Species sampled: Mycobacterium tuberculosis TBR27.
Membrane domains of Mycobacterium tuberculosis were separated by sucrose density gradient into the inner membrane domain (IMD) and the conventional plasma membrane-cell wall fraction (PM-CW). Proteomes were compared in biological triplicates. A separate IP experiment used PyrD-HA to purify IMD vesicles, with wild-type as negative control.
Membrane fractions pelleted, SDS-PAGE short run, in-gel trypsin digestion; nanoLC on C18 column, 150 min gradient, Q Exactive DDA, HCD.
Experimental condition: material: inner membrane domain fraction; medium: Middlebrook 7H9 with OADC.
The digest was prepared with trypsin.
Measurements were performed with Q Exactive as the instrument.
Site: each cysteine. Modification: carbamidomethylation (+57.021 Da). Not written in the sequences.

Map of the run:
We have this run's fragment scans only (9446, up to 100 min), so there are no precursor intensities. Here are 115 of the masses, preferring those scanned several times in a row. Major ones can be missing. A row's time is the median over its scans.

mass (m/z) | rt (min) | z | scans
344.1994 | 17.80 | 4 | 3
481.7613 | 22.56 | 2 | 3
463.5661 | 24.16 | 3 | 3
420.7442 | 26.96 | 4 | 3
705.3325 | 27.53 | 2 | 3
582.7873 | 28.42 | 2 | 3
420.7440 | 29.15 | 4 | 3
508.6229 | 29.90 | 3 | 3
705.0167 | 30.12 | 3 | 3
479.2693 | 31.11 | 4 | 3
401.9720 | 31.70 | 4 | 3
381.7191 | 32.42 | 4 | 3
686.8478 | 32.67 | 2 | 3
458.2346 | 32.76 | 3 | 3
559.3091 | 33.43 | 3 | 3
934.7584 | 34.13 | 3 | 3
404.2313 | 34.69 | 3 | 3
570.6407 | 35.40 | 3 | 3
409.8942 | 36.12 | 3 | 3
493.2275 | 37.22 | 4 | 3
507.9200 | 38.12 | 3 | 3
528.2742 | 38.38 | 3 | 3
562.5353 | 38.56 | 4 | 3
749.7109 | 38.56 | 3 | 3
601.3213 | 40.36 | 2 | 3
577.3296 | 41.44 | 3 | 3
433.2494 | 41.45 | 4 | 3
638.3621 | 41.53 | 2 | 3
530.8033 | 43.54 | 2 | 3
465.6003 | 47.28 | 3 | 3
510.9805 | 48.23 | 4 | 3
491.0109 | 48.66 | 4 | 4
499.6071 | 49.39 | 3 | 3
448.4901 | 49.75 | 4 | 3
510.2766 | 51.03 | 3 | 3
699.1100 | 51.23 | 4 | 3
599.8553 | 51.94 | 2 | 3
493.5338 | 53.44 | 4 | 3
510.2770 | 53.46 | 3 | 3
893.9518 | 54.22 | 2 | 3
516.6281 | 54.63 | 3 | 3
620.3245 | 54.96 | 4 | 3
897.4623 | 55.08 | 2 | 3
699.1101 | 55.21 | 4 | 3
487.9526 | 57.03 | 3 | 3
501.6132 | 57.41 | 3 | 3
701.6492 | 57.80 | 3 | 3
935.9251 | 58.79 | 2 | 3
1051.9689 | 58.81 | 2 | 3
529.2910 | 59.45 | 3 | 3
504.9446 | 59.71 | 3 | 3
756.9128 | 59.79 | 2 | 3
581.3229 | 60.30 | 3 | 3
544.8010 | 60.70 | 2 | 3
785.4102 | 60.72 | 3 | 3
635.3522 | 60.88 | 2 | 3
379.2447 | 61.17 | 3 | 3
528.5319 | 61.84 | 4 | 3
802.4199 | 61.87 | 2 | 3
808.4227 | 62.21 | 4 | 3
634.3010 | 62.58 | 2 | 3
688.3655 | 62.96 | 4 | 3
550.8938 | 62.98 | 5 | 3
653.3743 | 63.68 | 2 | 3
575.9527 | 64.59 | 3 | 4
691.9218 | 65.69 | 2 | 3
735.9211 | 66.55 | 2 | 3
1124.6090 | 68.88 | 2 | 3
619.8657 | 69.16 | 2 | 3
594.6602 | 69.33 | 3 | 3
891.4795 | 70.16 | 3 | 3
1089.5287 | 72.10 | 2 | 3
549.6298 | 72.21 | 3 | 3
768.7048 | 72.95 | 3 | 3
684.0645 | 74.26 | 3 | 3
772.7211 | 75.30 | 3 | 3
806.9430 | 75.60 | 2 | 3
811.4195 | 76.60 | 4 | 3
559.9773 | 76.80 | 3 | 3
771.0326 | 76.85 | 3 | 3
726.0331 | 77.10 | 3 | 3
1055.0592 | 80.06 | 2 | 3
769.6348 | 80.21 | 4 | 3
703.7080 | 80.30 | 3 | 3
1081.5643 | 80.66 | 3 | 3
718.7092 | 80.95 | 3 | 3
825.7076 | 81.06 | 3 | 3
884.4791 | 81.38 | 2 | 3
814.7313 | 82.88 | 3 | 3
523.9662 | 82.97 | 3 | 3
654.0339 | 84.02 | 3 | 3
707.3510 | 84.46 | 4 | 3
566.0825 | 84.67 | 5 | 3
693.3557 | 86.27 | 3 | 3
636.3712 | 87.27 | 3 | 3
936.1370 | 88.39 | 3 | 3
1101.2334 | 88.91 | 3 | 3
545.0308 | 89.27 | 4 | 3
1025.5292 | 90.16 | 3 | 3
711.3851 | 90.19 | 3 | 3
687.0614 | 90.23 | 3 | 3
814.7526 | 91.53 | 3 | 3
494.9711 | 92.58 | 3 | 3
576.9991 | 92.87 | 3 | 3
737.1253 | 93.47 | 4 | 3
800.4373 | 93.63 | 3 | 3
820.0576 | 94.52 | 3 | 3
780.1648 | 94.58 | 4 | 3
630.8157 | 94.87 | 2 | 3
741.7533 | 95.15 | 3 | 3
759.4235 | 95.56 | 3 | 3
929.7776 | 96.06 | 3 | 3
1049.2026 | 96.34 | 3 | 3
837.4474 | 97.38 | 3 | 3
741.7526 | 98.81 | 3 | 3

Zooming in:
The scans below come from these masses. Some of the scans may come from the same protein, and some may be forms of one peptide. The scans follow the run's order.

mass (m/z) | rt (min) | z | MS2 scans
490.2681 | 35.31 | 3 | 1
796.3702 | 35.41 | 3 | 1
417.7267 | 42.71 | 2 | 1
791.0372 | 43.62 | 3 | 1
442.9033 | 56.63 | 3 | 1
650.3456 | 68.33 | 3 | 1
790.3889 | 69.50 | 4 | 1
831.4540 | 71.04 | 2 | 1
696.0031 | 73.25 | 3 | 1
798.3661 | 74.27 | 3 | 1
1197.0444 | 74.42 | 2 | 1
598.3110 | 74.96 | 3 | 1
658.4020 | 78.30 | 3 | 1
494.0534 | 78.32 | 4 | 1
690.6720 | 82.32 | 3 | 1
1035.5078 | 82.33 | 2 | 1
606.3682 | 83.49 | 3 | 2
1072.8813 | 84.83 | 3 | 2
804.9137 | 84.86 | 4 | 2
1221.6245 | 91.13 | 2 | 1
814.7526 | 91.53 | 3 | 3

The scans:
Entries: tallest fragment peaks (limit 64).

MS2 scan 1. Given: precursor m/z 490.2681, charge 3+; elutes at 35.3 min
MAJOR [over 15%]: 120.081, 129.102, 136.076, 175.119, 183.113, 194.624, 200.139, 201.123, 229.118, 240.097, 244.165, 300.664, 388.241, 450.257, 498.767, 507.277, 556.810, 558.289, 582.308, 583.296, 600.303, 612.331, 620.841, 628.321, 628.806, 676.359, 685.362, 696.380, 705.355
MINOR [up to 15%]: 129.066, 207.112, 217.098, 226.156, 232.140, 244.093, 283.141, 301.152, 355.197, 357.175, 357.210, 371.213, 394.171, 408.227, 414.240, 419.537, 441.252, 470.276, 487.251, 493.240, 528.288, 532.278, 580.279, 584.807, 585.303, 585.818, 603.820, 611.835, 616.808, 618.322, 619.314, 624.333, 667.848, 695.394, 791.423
Peptide: VEQVNSVLPDGRR - very strong, 99%
From: Esterase (mlhB_2, A0A655JL64)
Interpreted peaks: 175.119 y1; 194.624 y3(2+); 201.123 a2; 229.118 b2; 283.141 int(VNS-H2O); 300.664 y5(2+); 301.152 int(VNS); 357.175 b3; 357.210 y6(2+); 371.213 y3-NH3; 388.241 y3; 414.240 int(NSVL); 441.252 y8-H2O(2+); 450.257 y8(2+); 498.767 y9-NH3(2+); 507.277 y9(2+); 556.810 y10(2+); 582.308 y5-H2O; 583.296 y5-NH3; 611.835 y11-H2O(2+); 612.331 y11-NH3(2+); 620.841 y11(2+); 676.359 y12-H2O(2+); 685.362 y12(2+); 695.394 y6-H2O; 696.380 y6-NH3

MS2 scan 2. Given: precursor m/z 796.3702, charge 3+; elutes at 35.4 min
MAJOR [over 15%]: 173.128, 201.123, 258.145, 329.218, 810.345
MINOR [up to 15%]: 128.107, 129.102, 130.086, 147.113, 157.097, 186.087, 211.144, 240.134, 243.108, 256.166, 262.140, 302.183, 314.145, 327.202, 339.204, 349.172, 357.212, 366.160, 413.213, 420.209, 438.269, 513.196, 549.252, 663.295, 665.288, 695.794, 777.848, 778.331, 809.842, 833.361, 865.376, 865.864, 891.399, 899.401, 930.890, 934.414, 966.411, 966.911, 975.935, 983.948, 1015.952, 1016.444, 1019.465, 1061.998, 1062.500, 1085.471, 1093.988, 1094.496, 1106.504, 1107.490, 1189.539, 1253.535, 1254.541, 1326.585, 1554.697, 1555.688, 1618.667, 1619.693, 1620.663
Peptide: TVGVVANQPMHM[Oxidation]SGAIDNEASDK - very strong, 98%
From: Biotin-dependent long chain acyl-coenzyme A carboxylase beta4 subunit (accD4, O53578)
Interpreted peaks: 129.102 y1-H2O; 130.086 y1-NH3; 147.113 y1; 157.097 int(VG); 173.128 a2; 186.087 int(AN); 201.123 b2; 240.134 b3-H2O; 243.108 int(NQ); 256.166 int(VGV); 258.145 b3; 262.140 y2; 314.145 int(ANQ); 327.202 int(GVVA); 329.218 a4; 339.204 b4-H2O; 349.172 y3; 357.212 b4; 366.160 int(PMH); 413.213 int(VANQ); 420.209 y4; 438.269 b5-H2O; 513.196 int(PMHM[Oxidation]); 549.252 y5; 663.295 y6; 695.794 y13(2+); 777.848 y15-CH4SO(2+); 778.331 y7; 809.842 y15(2+); 810.345 y15(2+) M+1; 865.376 y16-NH3(2+); 865.864 y16-NH3(2+) M+1; 891.399 y8; 930.890 y17(2+); 934.414 y18-CH4SO(2+); 966.411 y18(2+); 966.911 y18(2+) M+1; 975.935 b19-NH3(2+); 983.948 y19-CH4SO(2+); 1015.952 y19(2+); 1016.444 y19(2+) M+1; 1019.465 y10; 1061.998 y21-CH4SO(2+); 1062.500 y21-CH4SO(2+) M+1; 1085.471 y21-NH3(2+); 1093.988 y21(2+); 1094.496 y21(2+) M+1; 1106.504 y11; 1107.490 y11 M+1; 1189.539 y12-CH4SO; 1253.535 y12; 1254.541 y12 M+1; 1326.585 y13-CH4SO; 1554.697 y15-CH4SO; 1555.688 y15-CH4SO M+1; 1618.667 y15; 1619.693 y15 M+1

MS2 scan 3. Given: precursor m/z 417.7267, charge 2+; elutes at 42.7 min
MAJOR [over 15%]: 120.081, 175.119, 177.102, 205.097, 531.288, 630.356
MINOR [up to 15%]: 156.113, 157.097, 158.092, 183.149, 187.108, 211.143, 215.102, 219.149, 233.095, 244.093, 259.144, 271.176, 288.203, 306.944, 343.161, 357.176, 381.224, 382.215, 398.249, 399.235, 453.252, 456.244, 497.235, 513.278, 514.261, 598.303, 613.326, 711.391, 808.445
Peptide: GFVDQLR - very strong, 99%
From: Probable carboxylic ester hydrolase LipM (lipM, Q50681)
Interpreted peaks: 120.081 imm F; 158.092 y1-NH3; 175.119 y1; 177.102 a2; 187.108 int(VD-CO); 205.097 b2; 215.102 int(VD); 244.093 int(DQ); 271.176 y2-NH3; 288.203 y2; 343.161 int(VDQ); 357.176 int(DQL); 398.249 y3-H2O; 399.235 y3-NH3; 456.244 int(VDQL); 513.278 y4-H2O; 514.261 y4-NH3; 531.288 y4; 613.326 y5-NH3; 630.356 y5

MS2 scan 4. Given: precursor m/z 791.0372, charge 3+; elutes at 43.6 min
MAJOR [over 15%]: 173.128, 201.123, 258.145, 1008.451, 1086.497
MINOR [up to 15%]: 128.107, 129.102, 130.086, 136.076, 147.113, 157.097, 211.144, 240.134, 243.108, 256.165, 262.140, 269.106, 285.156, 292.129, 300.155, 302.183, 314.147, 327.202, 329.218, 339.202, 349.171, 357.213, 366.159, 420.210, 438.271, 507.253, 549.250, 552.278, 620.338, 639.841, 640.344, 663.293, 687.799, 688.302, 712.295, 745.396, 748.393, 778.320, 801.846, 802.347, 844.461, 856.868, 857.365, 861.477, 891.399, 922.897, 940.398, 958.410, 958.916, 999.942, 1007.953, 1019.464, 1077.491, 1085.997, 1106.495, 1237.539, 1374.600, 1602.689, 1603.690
Relative to scan 2, this peptide measures about 16.00 Da lighter. Shared peaks include that scan's y3, y4, y5, y6, y7, y8, y10 and y11. Moved by the same mass, divided by the ion's charge: scan 2's y12 to 1237.539, y13(2+) to 687.799, y15 to 1602.689, y15(2+) to 801.846, y17(2+) to 922.897.
Peptide: TVGVVANQPMHMSGAIDNEASDK - very strong, 99%
From: Biotin-dependent long chain acyl-coenzyme A carboxylase beta4 subunit (accD4, O53578)
Interpreted peaks: 129.102 y1-H2O; 130.086 y1-NH3; 147.113 y1; 157.097 int(VG); 173.128 a2; 201.123 b2; 240.134 b3-H2O; 243.108 int(NQ); 256.165 int(VGV); 258.145 b3; 262.140 y2; 269.106 int(MH); 285.156 int(VAN); 300.155 int(AID); 314.147 int(ANQ); 327.202 int(GVVA); 329.218 a4; 339.202 b4-H2O; 349.171 y3; 357.213 b4; 366.159 int(PMH); 420.210 y4; 438.271 b5-H2O; 549.250 y5; 663.293 y6; 687.799 y13(2+); 688.302 y13(2+) M+1; 778.320 y7; 801.846 y15(2+); 802.347 y15(2+) M+1; 856.868 y16-H2O(2+); 857.365 y16-NH3(2+); 891.399 y8; 922.897 y17(2+); 958.410 y18(2+); 958.916 y18(2+) M+1; 1007.953 y19(2+); 1008.451 y19(2+) M+1; 1019.464 y10; 1077.491 y21-NH3(2+); 1085.997 y21(2+); 1086.497 y21(2+) M+1; 1106.495 y11; 1237.539 y12; 1374.600 y13; 1602.689 y15; 1603.690 y15 M+1

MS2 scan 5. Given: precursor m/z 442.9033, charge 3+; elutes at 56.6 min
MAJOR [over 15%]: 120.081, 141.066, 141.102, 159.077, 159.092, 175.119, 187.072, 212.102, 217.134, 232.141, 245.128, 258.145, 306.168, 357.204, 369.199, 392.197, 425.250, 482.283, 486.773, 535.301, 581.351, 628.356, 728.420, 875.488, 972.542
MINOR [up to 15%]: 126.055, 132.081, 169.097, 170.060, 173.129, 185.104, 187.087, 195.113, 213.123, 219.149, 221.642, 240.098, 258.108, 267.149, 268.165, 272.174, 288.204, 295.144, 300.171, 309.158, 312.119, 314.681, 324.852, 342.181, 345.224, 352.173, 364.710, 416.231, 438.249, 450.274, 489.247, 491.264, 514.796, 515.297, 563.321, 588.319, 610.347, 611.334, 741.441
Peptide: ADAPPFFVLHGR - very strong, 99%
From: Probable carboxylic ester hydrolase LipM (lipM, Q50681)
Interpreted peaks: 120.081 imm F; 141.102 int(AP-CO); 159.077 a2; 169.097 int(AP); 175.119 y1; 185.104 y3(2+); 187.072 b2; 195.113 int(PP); 217.134 int(PF-CO); 232.141 y2; 240.098 b3-H2O; 245.128 int(PF); 258.108 b3; 267.149 int(FF-CO); 295.144 int(FF); 342.181 int(PPF); 352.173 y3-NH3; 357.204 y9(3+); 364.710 y6(2+); 369.199 y3; 392.197 int(PFF); 438.249 y7(2+); 482.283 y4; 486.773 y8(2+); 489.247 int(PPFF); 491.264 int(PFFV); 535.301 y9(2+); 581.351 y5; 588.319 int(PPFFV); 728.420 y6; 875.488 y7; 972.542 y8
Apparently also in the isolation window: SGLWPGLR, 2+, precursor 443.25. Ions: 258.145 b3; 288.204 y2; 345.224 y3; 628.356 y5; 741.441 y6

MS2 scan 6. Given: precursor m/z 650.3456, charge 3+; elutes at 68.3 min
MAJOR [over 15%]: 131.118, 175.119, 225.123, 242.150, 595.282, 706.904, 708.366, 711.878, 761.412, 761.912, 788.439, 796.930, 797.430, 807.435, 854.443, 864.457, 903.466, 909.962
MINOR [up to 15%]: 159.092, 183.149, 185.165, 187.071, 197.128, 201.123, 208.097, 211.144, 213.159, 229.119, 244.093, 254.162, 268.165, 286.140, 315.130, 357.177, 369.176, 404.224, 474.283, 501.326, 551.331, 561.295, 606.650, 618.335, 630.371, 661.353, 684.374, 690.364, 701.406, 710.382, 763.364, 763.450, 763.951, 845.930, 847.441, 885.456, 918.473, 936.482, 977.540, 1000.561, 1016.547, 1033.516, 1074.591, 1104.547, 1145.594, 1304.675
Peptide: IQDAVTSLAWYAELGRR - very strong, 99%
From: Biotin-dependent long chain acyl-coenzyme A carboxylase beta4 subunit (accD4, O53578)
Interpreted peaks: 159.092 imm W; 175.119 y1; 187.071 int(DA); 201.123 int(VT); 225.123 b2-NH3; 242.150 b2; 244.093 int(QD); 286.140 int(DAV); 315.130 int(QDA); 357.177 b3; 501.326 y4; 561.295 y9(2+); 630.371 y5; 661.353 y11(2+); 684.374 y6-NH3; 701.406 y6; 711.878 y12(2+); 761.412 y13(2+); 761.912 y13(2+) M+1; 796.930 y14(2+); 797.430 y14(2+) M+1; 845.930 y15-NH3(2+); 847.441 y7-NH3; 854.443 y15(2+); 909.962 y16-NH3(2+); 918.473 y16(2+); 1033.516 y8-NH3; 1304.675 y11-NH3

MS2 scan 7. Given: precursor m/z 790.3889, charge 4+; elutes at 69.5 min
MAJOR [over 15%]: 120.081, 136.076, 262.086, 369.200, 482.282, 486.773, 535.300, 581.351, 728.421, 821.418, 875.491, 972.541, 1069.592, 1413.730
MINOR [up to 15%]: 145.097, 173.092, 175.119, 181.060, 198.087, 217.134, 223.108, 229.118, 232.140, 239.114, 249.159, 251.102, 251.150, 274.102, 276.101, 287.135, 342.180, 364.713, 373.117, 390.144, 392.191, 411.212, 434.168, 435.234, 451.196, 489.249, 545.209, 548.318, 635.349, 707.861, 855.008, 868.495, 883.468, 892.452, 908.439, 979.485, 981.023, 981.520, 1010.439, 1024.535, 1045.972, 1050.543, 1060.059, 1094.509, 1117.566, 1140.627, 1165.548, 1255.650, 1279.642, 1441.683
Compared with scan 5, this peptide measures about 1831.84 Da heavier. The peaks in common include that scan's y4, y5, y6, y6(2+), y7, y8, y8(2+) and y9(2+).
Peptide: TANM[Oxidation]QSYLDASPVTHISADAPPFFVLHGR - very strong, 99%
From: Probable carboxylic ester hydrolase LipM (lipM, Q50681)
Interpreted peaks: 120.081 imm F; 136.076 imm Y; 145.097 a2; 173.092 b2; 175.119 y1; 223.108 int(SY-CO); 229.118 int(LD); 232.140 y2; 239.114 int(TH); 251.102 int(SY); 251.150 int(HI); 262.086 int(NM[Oxidation]); 274.102 int(DAS); 276.101 int(M[Oxidation]Q); 287.135 b3; 342.180 int(PPF); 364.713 y6(2+); 369.200 y3; 390.144 int(NM[Oxidation]Q); 392.191 int(PFF); 434.168 b4; 435.234 int(PVTH); 482.282 y4; 486.773 y8(2+); 489.249 int(PPFF); 535.300 y9(2+); 545.209 b5-NH3; 548.318 int(PVTHI); 581.351 y5; 635.349 int(PVTHIS); 728.421 y6; 875.491 y7; 972.541 y8; 981.023 y18(2+); 981.520 y18(2+) M+1; 1024.535 y19(2+); 1060.059 y20(2+); 1069.592 y9; 1117.566 y21(2+); 1140.627 y10; 1255.650 y11; 1413.730 y13

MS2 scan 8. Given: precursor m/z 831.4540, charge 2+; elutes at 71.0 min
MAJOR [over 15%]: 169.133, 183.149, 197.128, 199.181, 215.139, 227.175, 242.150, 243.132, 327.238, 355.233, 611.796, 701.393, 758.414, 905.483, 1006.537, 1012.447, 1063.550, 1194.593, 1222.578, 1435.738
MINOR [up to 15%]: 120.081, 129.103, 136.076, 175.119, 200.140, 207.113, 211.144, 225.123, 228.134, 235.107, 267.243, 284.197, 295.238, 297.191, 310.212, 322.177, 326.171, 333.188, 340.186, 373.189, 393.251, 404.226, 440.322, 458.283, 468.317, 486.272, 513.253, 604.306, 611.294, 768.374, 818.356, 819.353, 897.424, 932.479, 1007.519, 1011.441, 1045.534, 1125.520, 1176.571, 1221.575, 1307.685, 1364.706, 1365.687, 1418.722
Peptide: IIAGLMGTFGPSLAGTR - very strong, 99%
From: Esterase (mlhB_2, A0A655JL64)
Interpreted peaks: 120.081 imm F; 175.119 y1; 199.181 a2; 227.175 b2; 242.150 int(IAG); 327.238 a4; 333.188 y3; 355.233 b4; 373.189 int(AGLM); 404.226 y4; 440.322 a5; 468.317 b5; 701.393 y7; 758.414 y8; 905.483 y9; 1006.537 y10; 1045.534 y11-H2O; 1063.550 y11; 1176.571 y12-H2O; 1194.593 y12; 1307.685 y13; 1364.706 y14; 1365.687 y14 M+1; 1418.722 y15-NH3; 1435.738 y15
Apparently also in the isolation window: ELPVPIDEYAEWAK, 2+, precursor 830.42. Ions: 243.132 b2; 340.186 b3; 604.306 y5; 1011.441 y8; 1221.575 y10

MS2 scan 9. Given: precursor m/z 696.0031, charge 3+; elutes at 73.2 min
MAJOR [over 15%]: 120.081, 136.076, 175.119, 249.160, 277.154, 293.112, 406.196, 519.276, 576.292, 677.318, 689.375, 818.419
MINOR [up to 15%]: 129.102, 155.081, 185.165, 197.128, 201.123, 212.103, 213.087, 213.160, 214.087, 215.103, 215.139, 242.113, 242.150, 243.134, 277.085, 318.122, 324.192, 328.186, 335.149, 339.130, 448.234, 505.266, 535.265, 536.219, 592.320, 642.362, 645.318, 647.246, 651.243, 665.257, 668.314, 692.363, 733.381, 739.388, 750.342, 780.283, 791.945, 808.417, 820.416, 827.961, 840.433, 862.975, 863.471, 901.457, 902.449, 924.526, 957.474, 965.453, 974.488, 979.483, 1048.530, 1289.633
Peptide: IYELVDPGSFM[Oxidation]EIGALCR - very strong, 99%
From: Biotin-dependent long chain acyl-coenzyme A carboxylase beta4 subunit (accD4, O53578)
Interpreted peaks: 120.081 imm F; 136.076 imm Y; 155.081 int(PG); 175.119 y1; 185.165 int(LV-CO); 213.087 int(DP); 213.160 int(LV); 215.103 int(VD); 215.139 int(EL-CO); 242.113 int(PGS); 242.150 int(IGA); 243.134 int(EL); 249.160 a2; 277.085 int(M[Oxidation]E); 277.154 b2; 293.112 int(YE); 318.122 y2-NH3; 328.186 int(LVD); 335.149 y2; 406.196 b3; 448.234 y3; 505.266 int(YELV); 519.276 b4; 536.219 int(PGSFM[Oxidation]); 576.292 y5; 645.318 y12-CH4SO(2+); 665.257 int(PGSFM[Oxidation]E); 668.314 y12-H2O(2+); 677.318 y12(2+); 689.375 y6; 733.381 b6; 818.419 y7; 901.457 y8-CH4SO; 902.449 y8-CH4SO M+1; 965.453 y8; 974.488 b9; 1048.530 y9-CH4SO; 1289.633 y12-CH4SO

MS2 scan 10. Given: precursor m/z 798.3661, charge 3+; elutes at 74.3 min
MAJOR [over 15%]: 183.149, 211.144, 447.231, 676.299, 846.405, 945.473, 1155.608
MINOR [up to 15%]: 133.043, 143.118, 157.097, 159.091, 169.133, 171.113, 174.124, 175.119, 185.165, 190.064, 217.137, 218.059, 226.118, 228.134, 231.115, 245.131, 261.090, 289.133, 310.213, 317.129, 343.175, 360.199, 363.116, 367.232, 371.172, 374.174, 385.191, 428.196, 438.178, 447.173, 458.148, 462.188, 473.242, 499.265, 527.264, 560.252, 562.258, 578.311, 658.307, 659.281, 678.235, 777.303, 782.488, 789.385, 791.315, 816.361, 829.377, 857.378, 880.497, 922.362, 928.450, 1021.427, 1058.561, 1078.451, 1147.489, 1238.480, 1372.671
Peptide: LMEWCAMVGCPIVGINDSGGAR - very strong, 99%
From: Biotin-dependent long chain acyl-coenzyme A carboxylase beta4 subunit (accD4, O53578)
Interpreted peaks: 133.043 imm C(cam); 143.118 int(GI-CO); 157.097 int(VG); 159.091 imm W; 171.113 int(GI); 175.119 y1; 183.149 int(PI-CO); 190.064 int(GC-CO); 211.144 int(PI); 217.137 a2; 218.059 int(GC); 228.134 int(IN); 231.115 int(MV); 245.131 b2; 261.090 int(ME); 310.213 int(PIV); 317.129 int(VGC); 343.175 y4-NH3; 360.199 y4; 363.116 int(CAM); 367.232 int(PIVG); 371.172 int(CPI); 374.174 b3; 428.196 int(GCPI); 447.173 int(MEW); 447.231 y5; 462.188 int(CAMV); 473.242 y10(2+); 560.252 b4; 562.258 y6; 578.311 y12(2+); 676.299 y7; 789.385 y8; 791.315 b6; 829.377 y9-NH3; 846.405 y9; 922.362 b7; 928.450 y10-NH3; 945.473 y10; 1021.427 b8; 1058.561 y11; 1078.451 b9; 1155.608 y12; 1238.480 b10; 1372.671 y14

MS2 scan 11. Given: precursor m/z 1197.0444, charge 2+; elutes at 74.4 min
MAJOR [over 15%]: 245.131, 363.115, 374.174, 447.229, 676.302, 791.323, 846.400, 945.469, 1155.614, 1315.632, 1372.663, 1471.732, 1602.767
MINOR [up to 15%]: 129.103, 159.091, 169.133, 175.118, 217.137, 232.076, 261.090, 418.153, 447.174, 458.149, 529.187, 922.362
Same neutral mass as scan 10, in a different charge state and at about the same time. The peaks in common include scan 10's b7, y1, y5, y7, y9, y10, y12 and y14.
Peptide: LMEWCAMVGCPIVGINDSGGAR - very strong, 99%
From: Biotin-dependent long chain acyl-coenzyme A carboxylase beta4 subunit (accD4, O53578)
Interpreted peaks: 159.091 imm W; 175.118 y1; 217.137 a2; 232.076 int(CA); 245.131 b2; 261.090 int(ME); 363.115 int(CAM); 374.174 b3; 418.153 int(WCA); 447.174 int(MEW); 447.229 y5; 676.302 y7; 791.323 b6; 846.400 y9; 922.362 b7; 945.469 y10; 1155.614 y12; 1315.632 y13; 1372.663 y14; 1471.732 y15; 1602.767 y16

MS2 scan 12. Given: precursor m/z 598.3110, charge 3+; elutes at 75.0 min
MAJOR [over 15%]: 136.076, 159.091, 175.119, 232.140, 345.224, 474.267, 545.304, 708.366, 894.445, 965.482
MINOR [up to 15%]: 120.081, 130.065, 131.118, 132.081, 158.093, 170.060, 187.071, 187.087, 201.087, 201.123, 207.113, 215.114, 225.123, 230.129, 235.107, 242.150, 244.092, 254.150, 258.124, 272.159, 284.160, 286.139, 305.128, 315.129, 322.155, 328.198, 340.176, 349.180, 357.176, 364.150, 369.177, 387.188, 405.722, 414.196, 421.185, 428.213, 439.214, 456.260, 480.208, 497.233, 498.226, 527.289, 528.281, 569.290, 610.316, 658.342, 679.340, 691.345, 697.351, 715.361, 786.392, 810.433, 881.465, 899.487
Against scan 6, this peptide measures about 156.10 Da lighter. Recurring here: that scan's b2, b3 and y1. Shifted by that mass: that scan's y4 to 345.224 (y3 here), y5 to 474.267 (y4 here), y6 to 545.304 (y5 here).
Peptide: IQDAVTSLAWYAELGR - very strong, 99%
From: Biotin-dependent long chain acyl-coenzyme A carboxylase beta4 subunit (accD4, O53578)
Interpreted peaks: 136.076 imm Y; 158.093 y1-NH3; 159.091 imm W; 175.119 y1; 187.071 int(DA); 201.087 int(AE); 201.123 int(VT); 207.113 int(YA-CO); 215.114 y2-NH3; 225.123 b2-NH3; 230.129 int(AW-CO); 232.140 y2; 235.107 int(YA); 242.150 b2; 244.092 int(QD); 254.150 int(AVT-H2O); 258.124 int(AW); 272.159 int(AVT); 286.139 int(DAV); 315.129 int(QDA); 328.198 y3-NH3; 345.224 y3; 357.176 b3; 364.150 int(YAE); 387.188 int(DAVT); 414.196 int(QDAV); 421.185 int(AWY); 428.213 b4; 439.214 y7-NH3(2+); 456.260 y4-H2O; 474.267 y4; 528.281 y5-NH3; 545.304 y5; 610.316 b6-H2O; 691.345 y6-NH3; 697.351 b7-H2O; 708.366 y6; 715.361 b7; 810.433 b8-H2O; 881.465 b9-H2O; 894.445 y7; 899.487 b9; 965.482 y8

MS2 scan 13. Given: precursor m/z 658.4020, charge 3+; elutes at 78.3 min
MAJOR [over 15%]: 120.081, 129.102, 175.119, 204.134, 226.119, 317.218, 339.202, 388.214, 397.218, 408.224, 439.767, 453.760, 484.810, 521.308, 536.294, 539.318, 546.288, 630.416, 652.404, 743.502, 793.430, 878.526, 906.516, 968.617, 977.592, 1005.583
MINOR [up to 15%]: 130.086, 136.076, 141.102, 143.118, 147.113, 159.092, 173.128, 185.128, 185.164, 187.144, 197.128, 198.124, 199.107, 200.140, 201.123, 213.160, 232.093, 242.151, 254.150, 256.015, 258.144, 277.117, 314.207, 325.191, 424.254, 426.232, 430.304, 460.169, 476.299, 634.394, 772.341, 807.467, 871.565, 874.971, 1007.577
Peptide: RHELLSGLVPQISIILGK - very strong, 99%
From: Biotin-dependent long chain acyl-coenzyme A carboxylase beta4 subunit (accD4, O53578)
Interpreted peaks: 129.102 y1-H2O; 130.086 y1-NH3; 147.113 y1; 173.128 int(LS-CO); 185.164 int(LV-CO); 197.128 int(VP); 198.124 int(PQ-CO); 201.123 int(LS); 204.134 y2; 213.160 int(LV); 226.119 int(PQ); 242.151 int(QI); 258.144 int(LSG); 314.207 int(LLS); 317.218 y3; 325.191 b5(2+); 339.202 int(PQI); 388.214 b7-H2O(2+); 397.218 b7(2+); 426.232 int(PQIS); 430.304 y4; 453.760 b8(2+); 476.299 y9-NH3(2+); 484.810 y9(2+); 536.294 b4; 539.318 int(PQISI); 630.416 y6; 652.404 precursor-H2O(3+); 743.502 y7; 793.430 b7; 871.565 y8; 878.526 a8; 906.516 b8; 968.617 y9; 977.592 a9; 1005.583 b9

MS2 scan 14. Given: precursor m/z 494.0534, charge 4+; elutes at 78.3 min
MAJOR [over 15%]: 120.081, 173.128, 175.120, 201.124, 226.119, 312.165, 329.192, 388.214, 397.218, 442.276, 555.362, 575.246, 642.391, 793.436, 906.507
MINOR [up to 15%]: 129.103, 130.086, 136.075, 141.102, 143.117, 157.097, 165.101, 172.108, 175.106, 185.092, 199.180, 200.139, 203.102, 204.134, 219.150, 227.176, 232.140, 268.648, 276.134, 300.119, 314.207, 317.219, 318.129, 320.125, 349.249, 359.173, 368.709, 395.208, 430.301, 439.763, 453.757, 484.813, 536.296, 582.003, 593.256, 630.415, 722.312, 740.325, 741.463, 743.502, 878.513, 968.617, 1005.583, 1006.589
The same neutral mass as scan 13, in a different charge state and at about the same time. The peaks in common include scan 13's b9, y2, y3, y4, y6, y7, y9 and y9(2+).
Peptide: RHELLSGLVPQISIILGK - very strong, 99%
From: Biotin-dependent long chain acyl-coenzyme A carboxylase beta4 subunit (accD4, O53578)
Interpreted peaks: 129.103 y1-H2O; 130.086 y1-NH3; 203.102 b3-H2O(2+); 204.134 y2; 268.648 b4(2+); 314.207 int(LLS); 317.219 y3; 368.709 b6(2+); 388.214 b7-H2O(2+); 395.208 a3; 397.218 b7(2+); 430.301 y4; 453.757 b8(2+); 484.813 y9(2+); 536.296 b4; 630.415 y6; 743.502 y7; 793.436 b7; 878.513 a8; 906.507 b8; 968.617 y9; 1005.583 b9
Apparently also in the isolation window: TTDFGAFVSLLPGR, 3+, precursor 494.26. Ions: 175.120 y1; 232.140 y2; 318.129 b3; 329.192 y3; 442.276 y4; 555.362 y5; 593.256 b6; 642.391 y6; 740.325 b7; 741.463 y7

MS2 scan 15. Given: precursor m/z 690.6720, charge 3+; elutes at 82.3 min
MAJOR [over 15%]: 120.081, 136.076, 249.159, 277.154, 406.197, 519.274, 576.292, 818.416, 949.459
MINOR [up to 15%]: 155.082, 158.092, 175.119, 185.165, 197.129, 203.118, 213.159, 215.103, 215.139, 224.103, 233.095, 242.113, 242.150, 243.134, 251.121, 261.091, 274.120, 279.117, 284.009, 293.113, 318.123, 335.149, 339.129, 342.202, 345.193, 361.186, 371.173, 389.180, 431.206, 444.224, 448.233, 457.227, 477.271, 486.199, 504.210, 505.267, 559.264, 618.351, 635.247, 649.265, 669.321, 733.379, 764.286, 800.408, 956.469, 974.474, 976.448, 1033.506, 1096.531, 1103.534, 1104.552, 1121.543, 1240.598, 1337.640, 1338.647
Compared with scan 9, the neutral mass is about 15.99 Da lighter. Shared peaks include that scan's b4, b6, b9, y1, y2, y3, y5 and y7. Moved by the same mass, divided by the ion's charge: that scan's y8 to 949.459, y12(2+) to 669.321.
Peptide: IYELVDPGSFMEIGALCR - very strong, 99%
From: Biotin-dependent long chain acyl-coenzyme A carboxylase beta4 subunit (accD4, O53578)
Interpreted peaks: 120.081 imm F; 136.076 imm Y; 155.082 int(PG); 158.092 y1-NH3; 175.119 y1; 185.165 int(LV-CO); 213.159 int(LV); 215.103 int(VD); 215.139 int(EL-CO); 224.103 int(PGS-H2O); 233.095 int(ME-CO); 242.113 int(PGS); 242.150 int(IGA); 243.134 int(EL); 249.159 a2; 251.121 int(FM-CO); 261.091 int(ME); 274.120 int(LC); 277.154 b2; 279.117 int(FM); 293.113 int(YE); 318.123 y2-NH3; 335.149 y2; 342.202 int(ELV); 345.193 y6(2+); 389.180 int(PGSF); 406.197 b3; 431.206 y3-NH3; 448.233 y3; 457.227 int(ELVD); 505.267 int(YELV); 519.274 b4; 559.264 y5-NH3; 576.292 y5; 618.351 b5; 649.265 int(PGSFME); 669.321 y12(2+); 733.379 b6; 800.408 y7-H2O; 818.416 y7; 949.459 y8; 956.469 b9-H2O; 974.474 b9; 1096.531 y9; 1103.534 b10-H2O; 1104.552 b10-H2O M+1; 1121.543 b10; 1240.598 y11; 1337.640 y12; 1338.647 y12 M+1

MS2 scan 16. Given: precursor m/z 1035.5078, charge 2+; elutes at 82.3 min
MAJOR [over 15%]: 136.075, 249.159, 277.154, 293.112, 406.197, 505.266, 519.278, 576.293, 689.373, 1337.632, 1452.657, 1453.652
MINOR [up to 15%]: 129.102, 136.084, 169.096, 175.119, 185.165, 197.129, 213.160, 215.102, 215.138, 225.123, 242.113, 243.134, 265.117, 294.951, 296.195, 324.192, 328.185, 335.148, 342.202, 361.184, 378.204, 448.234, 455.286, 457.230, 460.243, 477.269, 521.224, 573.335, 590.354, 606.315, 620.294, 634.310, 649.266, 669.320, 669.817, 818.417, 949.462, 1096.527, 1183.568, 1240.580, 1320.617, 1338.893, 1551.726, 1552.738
Same neutral mass as scan 15, at another charge and at about the same time. The peaks in common include that scan's y3, y5, y7, y8, y9, y11, y12 and y12(2+).
Peptide: IYELVDPGSFMEIGALCR - very strong, 99%
From: Biotin-dependent long chain acyl-coenzyme A carboxylase beta4 subunit (accD4, O53578)
Interpreted peaks: 136.075 imm Y; 175.119 y1; 185.165 int(LV-CO); 213.160 int(LV); 215.102 int(VD); 215.138 int(EL-CO); 225.123 int(EL-H2O); 242.113 int(PGS); 243.134 int(EL); 249.159 a2; 265.117 int(YE-CO); 277.154 b2; 293.112 int(YE); 324.192 int(ELV-H2O); 328.185 int(LVD); 335.148 y2; 342.202 int(ELV); 378.204 a3; 406.197 b3; 448.234 y3; 457.230 int(ELVD); 505.266 int(YELV); 519.278 b4; 576.293 y5; 649.266 int(PGSFME); 669.320 y12(2+); 689.373 y6; 818.417 y7; 949.462 y8; 1096.527 y9; 1183.568 y10; 1240.580 y11; 1320.617 y12-NH3; 1337.632 y12; 1452.657 y13; 1453.652 y13 M+1; 1551.726 b14; 1552.738 b14 M+1

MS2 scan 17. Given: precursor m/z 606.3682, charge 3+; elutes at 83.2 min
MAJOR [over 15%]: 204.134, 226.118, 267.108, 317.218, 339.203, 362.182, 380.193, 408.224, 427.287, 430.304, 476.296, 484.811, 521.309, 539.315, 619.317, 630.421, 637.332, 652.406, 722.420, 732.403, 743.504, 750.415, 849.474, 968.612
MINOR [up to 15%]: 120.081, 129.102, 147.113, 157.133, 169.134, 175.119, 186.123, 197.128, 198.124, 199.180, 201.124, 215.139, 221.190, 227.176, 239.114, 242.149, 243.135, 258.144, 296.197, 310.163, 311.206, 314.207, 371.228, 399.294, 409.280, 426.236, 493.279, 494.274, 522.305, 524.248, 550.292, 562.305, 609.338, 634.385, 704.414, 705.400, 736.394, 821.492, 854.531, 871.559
Relative to scan 13, this peptide measures about 156.10 Da lighter. The peaks in common include scan 13's y2, y3, y4, y6, y7, y8, y9 and y9(2+). Moved by the same mass: that scan's b4 to 380.193 (b3 here), b7 to 637.332 (b6 here), b8 to 750.415 (b7 here), b9 to 849.474 (b8 here).
Peptide: HELLSGLVPQISIILGK - very strong, 99%
From: Biotin-dependent long chain acyl-coenzyme A carboxylase beta4 subunit (accD4, O53578)
Interpreted peaks: 129.102 y1-H2O; 147.113 y1; 169.134 int(VP-CO); 186.123 y2-H2O; 197.128 int(VP); 198.124 int(PQ-CO); 199.180 int(LL-CO); 201.124 int(LS); 204.134 y2; 215.139 int(EL-CO); 226.118 int(PQ); 227.176 int(LL); 239.114 a2; 242.149 int(QI); 243.135 int(EL); 258.144 int(LSG); 267.108 b2; 296.197 int(LLS-H2O); 310.163 b6-H2O(2+); 314.207 int(LLS); 317.218 y3; 339.203 int(PQI); 362.182 b3-H2O; 371.228 int(LLSG); 380.193 b3; 426.236 int(PQIS); 427.287 int(ISII); 430.304 y4; 476.296 y9-NH3(2+); 484.811 y9(2+); 493.279 b4; 494.274 b4 M+1; 539.315 int(PQISI); 562.305 b5-H2O; 609.338 a6; 619.317 b6-H2O; 630.421 y6; 637.332 b6; 652.406 int(PQISII); 722.420 a7; 732.403 b7-H2O; 743.504 y7; 750.415 b7; 821.492 a8; 849.474 b8; 854.531 y8-NH3; 871.559 y8; 968.612 y9

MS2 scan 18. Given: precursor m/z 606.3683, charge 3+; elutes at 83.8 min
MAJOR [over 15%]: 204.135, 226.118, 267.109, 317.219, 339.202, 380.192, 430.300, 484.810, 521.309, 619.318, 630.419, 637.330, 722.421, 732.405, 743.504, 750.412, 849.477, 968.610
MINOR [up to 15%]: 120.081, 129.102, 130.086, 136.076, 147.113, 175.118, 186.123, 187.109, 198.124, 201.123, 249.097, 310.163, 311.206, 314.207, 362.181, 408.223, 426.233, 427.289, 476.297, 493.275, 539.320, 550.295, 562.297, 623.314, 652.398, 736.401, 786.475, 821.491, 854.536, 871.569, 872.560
Same precursor as scan 17. Shared peaks include scan 17's y2, y3, y4, y6, y7, y8, y9 and y9(2+).
Peptide: HELLSGLVPQISIILGK - very strong, 99%
From: Biotin-dependent long chain acyl-coenzyme A carboxylase beta4 subunit (accD4, O53578)
Interpreted peaks: 129.102 y1-H2O; 130.086 y1-NH3; 147.113 y1; 186.123 y2-H2O; 187.109 y2-NH3; 198.124 int(PQ-CO); 201.123 int(LS); 204.135 y2; 226.118 int(PQ); 249.097 b2-H2O; 267.109 b2; 310.163 b6-H2O(2+); 314.207 int(LLS); 317.219 y3; 339.202 int(PQI); 362.181 b3-H2O; 380.192 b3; 426.233 int(PQIS); 427.289 int(ISII); 430.300 y4; 476.297 y9-NH3(2+); 484.810 y9(2+); 493.275 b4; 539.320 int(PQISI); 562.297 b5-H2O; 619.318 b6-H2O; 630.419 y6; 637.330 b6; 652.398 int(PQISII); 722.421 a7; 732.405 b7-H2O; 743.504 y7; 750.412 b7; 821.491 a8; 849.477 b8; 854.536 y8-NH3; 871.569 y8; 872.560 y8 M+1; 968.610 y9

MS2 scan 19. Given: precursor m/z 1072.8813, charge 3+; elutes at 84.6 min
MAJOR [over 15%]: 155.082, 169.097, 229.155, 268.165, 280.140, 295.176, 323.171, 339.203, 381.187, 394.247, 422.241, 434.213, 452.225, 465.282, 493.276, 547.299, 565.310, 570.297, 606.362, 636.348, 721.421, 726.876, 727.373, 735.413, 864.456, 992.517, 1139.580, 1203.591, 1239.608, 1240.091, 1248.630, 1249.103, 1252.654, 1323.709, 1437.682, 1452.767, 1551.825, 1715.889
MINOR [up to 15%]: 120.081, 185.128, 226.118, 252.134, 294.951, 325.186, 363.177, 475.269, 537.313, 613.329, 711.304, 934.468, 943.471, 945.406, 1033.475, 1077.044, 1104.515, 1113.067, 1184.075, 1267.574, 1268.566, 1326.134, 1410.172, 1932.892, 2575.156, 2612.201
Peptide: AAHTAIAVEQFLAEVYATQHAGSEPGPAVAIP - very strong, 99%
From: Probable carboxylic ester hydrolase LipM (lipM, Q50681)
Interpreted peaks: 120.081 imm F; 155.082 int(PG); 169.097 int(PA); 185.128 int(AI); 226.118 int(GPA); 229.155 y2; 252.134 int(PGP); 268.165 int(PAV); 280.140 b3; 323.171 int(PGPA); 325.186 int(GPAV); 339.203 int(PAVA); 363.177 b4-H2O; 381.187 b4; 422.241 int(PGPAV); 434.213 b5-H2O; 452.225 b5; 493.276 int(PGPAVA); 537.313 a6; 547.299 b6-H2O; 565.310 b6; 570.297 b11(2+); 636.348 b7; 721.421 y8; 726.876 b14(2+); 727.373 b14(2+) M+1; 735.413 b8; 864.456 b9; 992.517 b10; 1113.067 y22(2+); 1139.580 b11; 1184.075 b23(2+); 1239.608 b24-H2O(2+); 1240.091 b24-NH3(2+); 1248.630 b24(2+); 1252.654 b12; 1323.709 b13; 1452.767 b14; 1551.825 b15

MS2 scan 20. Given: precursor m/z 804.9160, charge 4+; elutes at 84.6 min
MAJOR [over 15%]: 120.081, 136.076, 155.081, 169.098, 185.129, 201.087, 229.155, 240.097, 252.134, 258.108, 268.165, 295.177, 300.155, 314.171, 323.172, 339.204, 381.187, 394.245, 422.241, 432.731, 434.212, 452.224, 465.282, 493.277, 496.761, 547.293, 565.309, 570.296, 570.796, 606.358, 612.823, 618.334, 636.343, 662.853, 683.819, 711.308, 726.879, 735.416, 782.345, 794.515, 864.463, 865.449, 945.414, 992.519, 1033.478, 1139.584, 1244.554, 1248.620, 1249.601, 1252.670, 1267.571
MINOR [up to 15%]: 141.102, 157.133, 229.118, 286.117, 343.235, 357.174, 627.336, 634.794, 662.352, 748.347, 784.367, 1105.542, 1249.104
The same neutral mass as scan 19, at another charge and at about the same time. Recurring here: that scan's b9, b10, b11, b11(2+), b12, b14(2+), b24(2+) and y2.
Peptide: AAHTAIAVEQFLAEVYATQHAGSEPGPAVAIP - strong, 90%
From: Probable carboxylic ester hydrolase LipM (lipM, Q50681)
Interpreted peaks: 120.081 imm F; 136.076 imm Y; 141.102 int(PA-CO); 155.081 int(PG); 157.133 int(AI-CO); 169.098 int(PA); 185.129 int(AI); 201.087 int(AE); 229.118 int(VE); 229.155 y2; 240.097 int(EQ-H2O); 252.134 int(PGP); 258.108 int(EQ); 268.165 int(PAV); 300.155 int(AVE); 314.171 int(LAE); 323.172 int(PGPA); 339.204 int(PAVA); 357.174 int(VEQ); 381.187 b4; 422.241 int(PGPAV); 432.731 b9(2+); 434.212 b5-H2O; 452.224 b5; 493.277 int(PGPAVA); 496.761 b10(2+); 547.293 b6-H2O; 565.309 b6; 570.296 b11(2+); 570.796 b11(2+) M+1; 618.334 b7-H2O; 636.343 b7; 662.352 b13(2+); 726.879 b14(2+); 735.416 b8; 864.463 b9; 992.519 b10; 1139.584 b11; 1248.620 b24(2+); 1249.104 b24(2+) M+1; 1249.601 b24(2+) M+2; 1252.670 b12

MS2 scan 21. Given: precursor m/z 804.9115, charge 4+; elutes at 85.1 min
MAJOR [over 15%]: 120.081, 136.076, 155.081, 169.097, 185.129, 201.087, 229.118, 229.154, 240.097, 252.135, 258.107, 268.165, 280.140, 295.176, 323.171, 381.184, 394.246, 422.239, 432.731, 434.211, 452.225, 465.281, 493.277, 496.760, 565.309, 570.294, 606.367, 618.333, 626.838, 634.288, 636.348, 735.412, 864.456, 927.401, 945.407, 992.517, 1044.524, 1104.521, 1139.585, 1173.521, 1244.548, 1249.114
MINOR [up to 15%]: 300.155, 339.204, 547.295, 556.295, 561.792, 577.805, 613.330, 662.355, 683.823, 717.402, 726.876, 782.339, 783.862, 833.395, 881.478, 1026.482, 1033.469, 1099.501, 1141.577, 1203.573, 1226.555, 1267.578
The same neutral mass as scan 19, at another charge. Recurring here: scan 19's b7, b8, b9, b10, b11, b11(2+), b14(2+) and y2.
Peptide: AAHTAIAVEQFLAEVYATQHAGSEPGPAVAIP - strong, 90%
From: Probable carboxylic ester hydrolase LipM (lipM, Q50681)
Interpreted peaks: 120.081 imm F; 136.076 imm Y; 155.081 int(PG); 169.097 int(PA); 185.129 int(AI); 201.087 int(AE); 229.118 int(VE); 229.154 y2; 240.097 int(EQ-H2O); 252.135 int(PGP); 258.107 int(EQ); 268.165 int(PAV); 280.140 b3; 300.155 int(AVE); 323.171 int(PGPA); 339.204 int(PAVA); 381.184 b4; 422.239 int(PGPAV); 432.731 b9(2+); 434.211 b5-H2O; 452.225 b5; 493.277 int(PGPAVA); 496.760 b10(2+); 547.295 b6-H2O; 565.309 b6; 570.294 b11(2+); 618.333 b7-H2O; 626.838 b12(2+); 636.348 b7; 662.355 b13(2+); 717.402 b8-H2O; 726.876 b14(2+); 735.412 b8; 864.456 b9; 992.517 b10; 1139.585 b11

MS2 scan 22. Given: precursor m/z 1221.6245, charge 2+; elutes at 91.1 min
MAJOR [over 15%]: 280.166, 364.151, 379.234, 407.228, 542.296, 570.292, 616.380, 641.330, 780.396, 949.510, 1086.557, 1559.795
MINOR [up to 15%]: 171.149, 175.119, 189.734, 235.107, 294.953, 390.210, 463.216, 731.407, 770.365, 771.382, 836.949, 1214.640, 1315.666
Peptide: [Gln->pyro-Glu]-QPVVYAELPFTQHAFDLLGSAR - very strong, 99%
From: Probable carboxylic ester hydrolase LipM (lipM, Q50681)
Interpreted peaks: 175.119 y1; 235.107 int(YA); 280.166 a3; 364.151 int(YAE); 379.234 a4; 390.210 y4; 407.228 b4; 463.216 int(VYAE); 542.296 a5; 570.292 b5; 616.380 y6; 641.330 b6; 731.407 y7; 770.365 b7; 771.382 y14-H2O(2+); 780.396 y14(2+); 836.949 y15(2+); 949.510 y9; 1086.557 y10; 1214.640 y11; 1315.666 y12; 1559.795 y14

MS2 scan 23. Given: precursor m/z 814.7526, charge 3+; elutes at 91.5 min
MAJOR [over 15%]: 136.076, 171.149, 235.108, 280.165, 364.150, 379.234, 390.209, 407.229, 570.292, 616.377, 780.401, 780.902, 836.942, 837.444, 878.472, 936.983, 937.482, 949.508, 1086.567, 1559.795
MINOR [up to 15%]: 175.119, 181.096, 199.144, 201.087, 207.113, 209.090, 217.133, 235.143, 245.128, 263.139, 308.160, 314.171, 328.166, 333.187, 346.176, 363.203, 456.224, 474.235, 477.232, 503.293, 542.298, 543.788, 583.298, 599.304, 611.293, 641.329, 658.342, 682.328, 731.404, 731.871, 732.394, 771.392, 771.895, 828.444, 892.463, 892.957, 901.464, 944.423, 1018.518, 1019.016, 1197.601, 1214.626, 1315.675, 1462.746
The same neutral mass as scan 22, in a different charge state and at about the same time. Shared peaks include that scan's y7, y9, y10, y11, y12, y14, y14(2+) and y15(2+).
Peptide: [Gln->pyro-Glu]-QPVVYAELPFTQHAFDLLGSAR - very strong, 99%
From: Probable carboxylic ester hydrolase LipM (lipM, Q50681)
Interpreted peaks: 136.076 imm Y; 171.149 int(VV-CO); 175.119 y1; 181.096 a2; 199.144 int(VV); 201.087 int(AE); 207.113 int(YA-CO); 209.090 b2; 217.133 int(PF-CO); 235.108 int(YA); 235.143 int(VY-CO); 245.128 int(PF); 263.139 int(VY); 280.165 a3; 308.160 b3; 314.171 int(AEL); 328.166 int(PFT-H2O); 333.187 y3; 346.176 int(PFT); 364.150 int(YAE); 379.234 a4; 390.209 y4; 407.229 b4; 474.235 int(PFTQ); 477.232 int(YAEL); 503.293 y5; 542.298 a5; 543.788 y10(2+); 570.292 b5; 599.304 y11-NH3(2+); 611.293 int(PFTQH); 616.377 y6; 641.329 b6; 658.342 y12(2+); 682.328 int(PFTQHA); 731.404 y7; 731.871 y13(2+); 771.392 y14-H2O(2+); 771.895 y14-NH3(2+); 780.401 y14(2+); 780.902 y14(2+) M+1; 836.942 y15(2+); 837.444 y15(2+) M+1; 878.472 y8; 892.463 y16-H2O(2+); 892.957 y16-NH3(2+); 901.464 y16(2+); 936.983 y17(2+); 937.482 y17(2+) M+1; 949.508 y9; 1018.518 y18(2+); 1019.016 y18(2+) M+1; 1086.567 y10; 1197.601 y11-NH3; 1214.626 y11; 1315.675 y12; 1462.746 y13; 1559.795 y14

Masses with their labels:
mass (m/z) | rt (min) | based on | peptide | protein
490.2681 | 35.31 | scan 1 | VEQVNSVLPDGRR | Esterase (A0A655JL64)
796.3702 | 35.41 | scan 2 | TVGVVANQPMHM[Oxidation]SGAIDNEASDK | accD4
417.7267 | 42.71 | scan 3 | GFVDQLR | lipM
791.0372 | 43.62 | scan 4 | TVGVVANQPMHMSGAIDNEASDK | accD4
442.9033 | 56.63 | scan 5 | ADAPPFFVLHGR | lipM
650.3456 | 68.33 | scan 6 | IQDAVTSLAWYAELGRR | accD4
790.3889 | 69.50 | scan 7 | TANM[Oxidation]QSYLDASPVTHISADAPPFFVLHGR | lipM
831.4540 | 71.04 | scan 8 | IIAGLMGTFGPSLAGTR | Esterase (A0A655JL64)
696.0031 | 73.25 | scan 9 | IYELVDPGSFM[Oxidation]EIGALCR | accD4
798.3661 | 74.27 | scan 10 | LMEWCAMVGCPIVGINDSGGAR | accD4
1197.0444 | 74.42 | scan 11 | LMEWCAMVGCPIVGINDSGGAR | accD4
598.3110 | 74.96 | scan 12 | IQDAVTSLAWYAELGR | accD4
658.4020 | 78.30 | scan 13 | RHELLSGLVPQISIILGK | accD4
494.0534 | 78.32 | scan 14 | RHELLSGLVPQISIILGK | accD4
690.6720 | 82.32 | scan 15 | IYELVDPGSFMEIGALCR | accD4
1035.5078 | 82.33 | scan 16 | IYELVDPGSFMEIGALCR | accD4
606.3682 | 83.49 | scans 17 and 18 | HELLSGLVPQISIILGK | accD4
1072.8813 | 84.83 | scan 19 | AAHTAIAVEQFLAEVYATQHAGSEPGPAVAIP | lipM
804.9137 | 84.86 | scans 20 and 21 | AAHTAIAVEQFLAEVYATQHAGSEPGPAVAIP | lipM
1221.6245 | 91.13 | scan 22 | [Gln->pyro-Glu]-QPVVYAELPFTQHAFDLLGSAR | lipM
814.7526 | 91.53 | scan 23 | [Gln->pyro-Glu]-QPVVYAELPFTQHAFDLLGSAR | lipM

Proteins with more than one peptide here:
- Scans 1 and 8: 2 peptides of Esterase (mlhB_2, A0A655JL64). These scans cover residues 45-74 of its 329 residues.
- Scans 2, 4, 6, 9, 10, 11, 12, 13, 14, 15, 16, 17 and 18: 7 peptides of Biotin-dependent long chain acyl-coenzyme A carboxylase beta4 subunit (accD4, O53578). These scans cover residues 49-66, 116-171 and 324-346 of its 522 residues.
- Scans 3, 5, 7, 19, 20, 21, 22 and 23: 5 peptides of Probable carboxylic ester hydrolase LipM (lipM, Q50681). These scans cover residues 327-355, 367-373 and 378-431 of its 431 residues.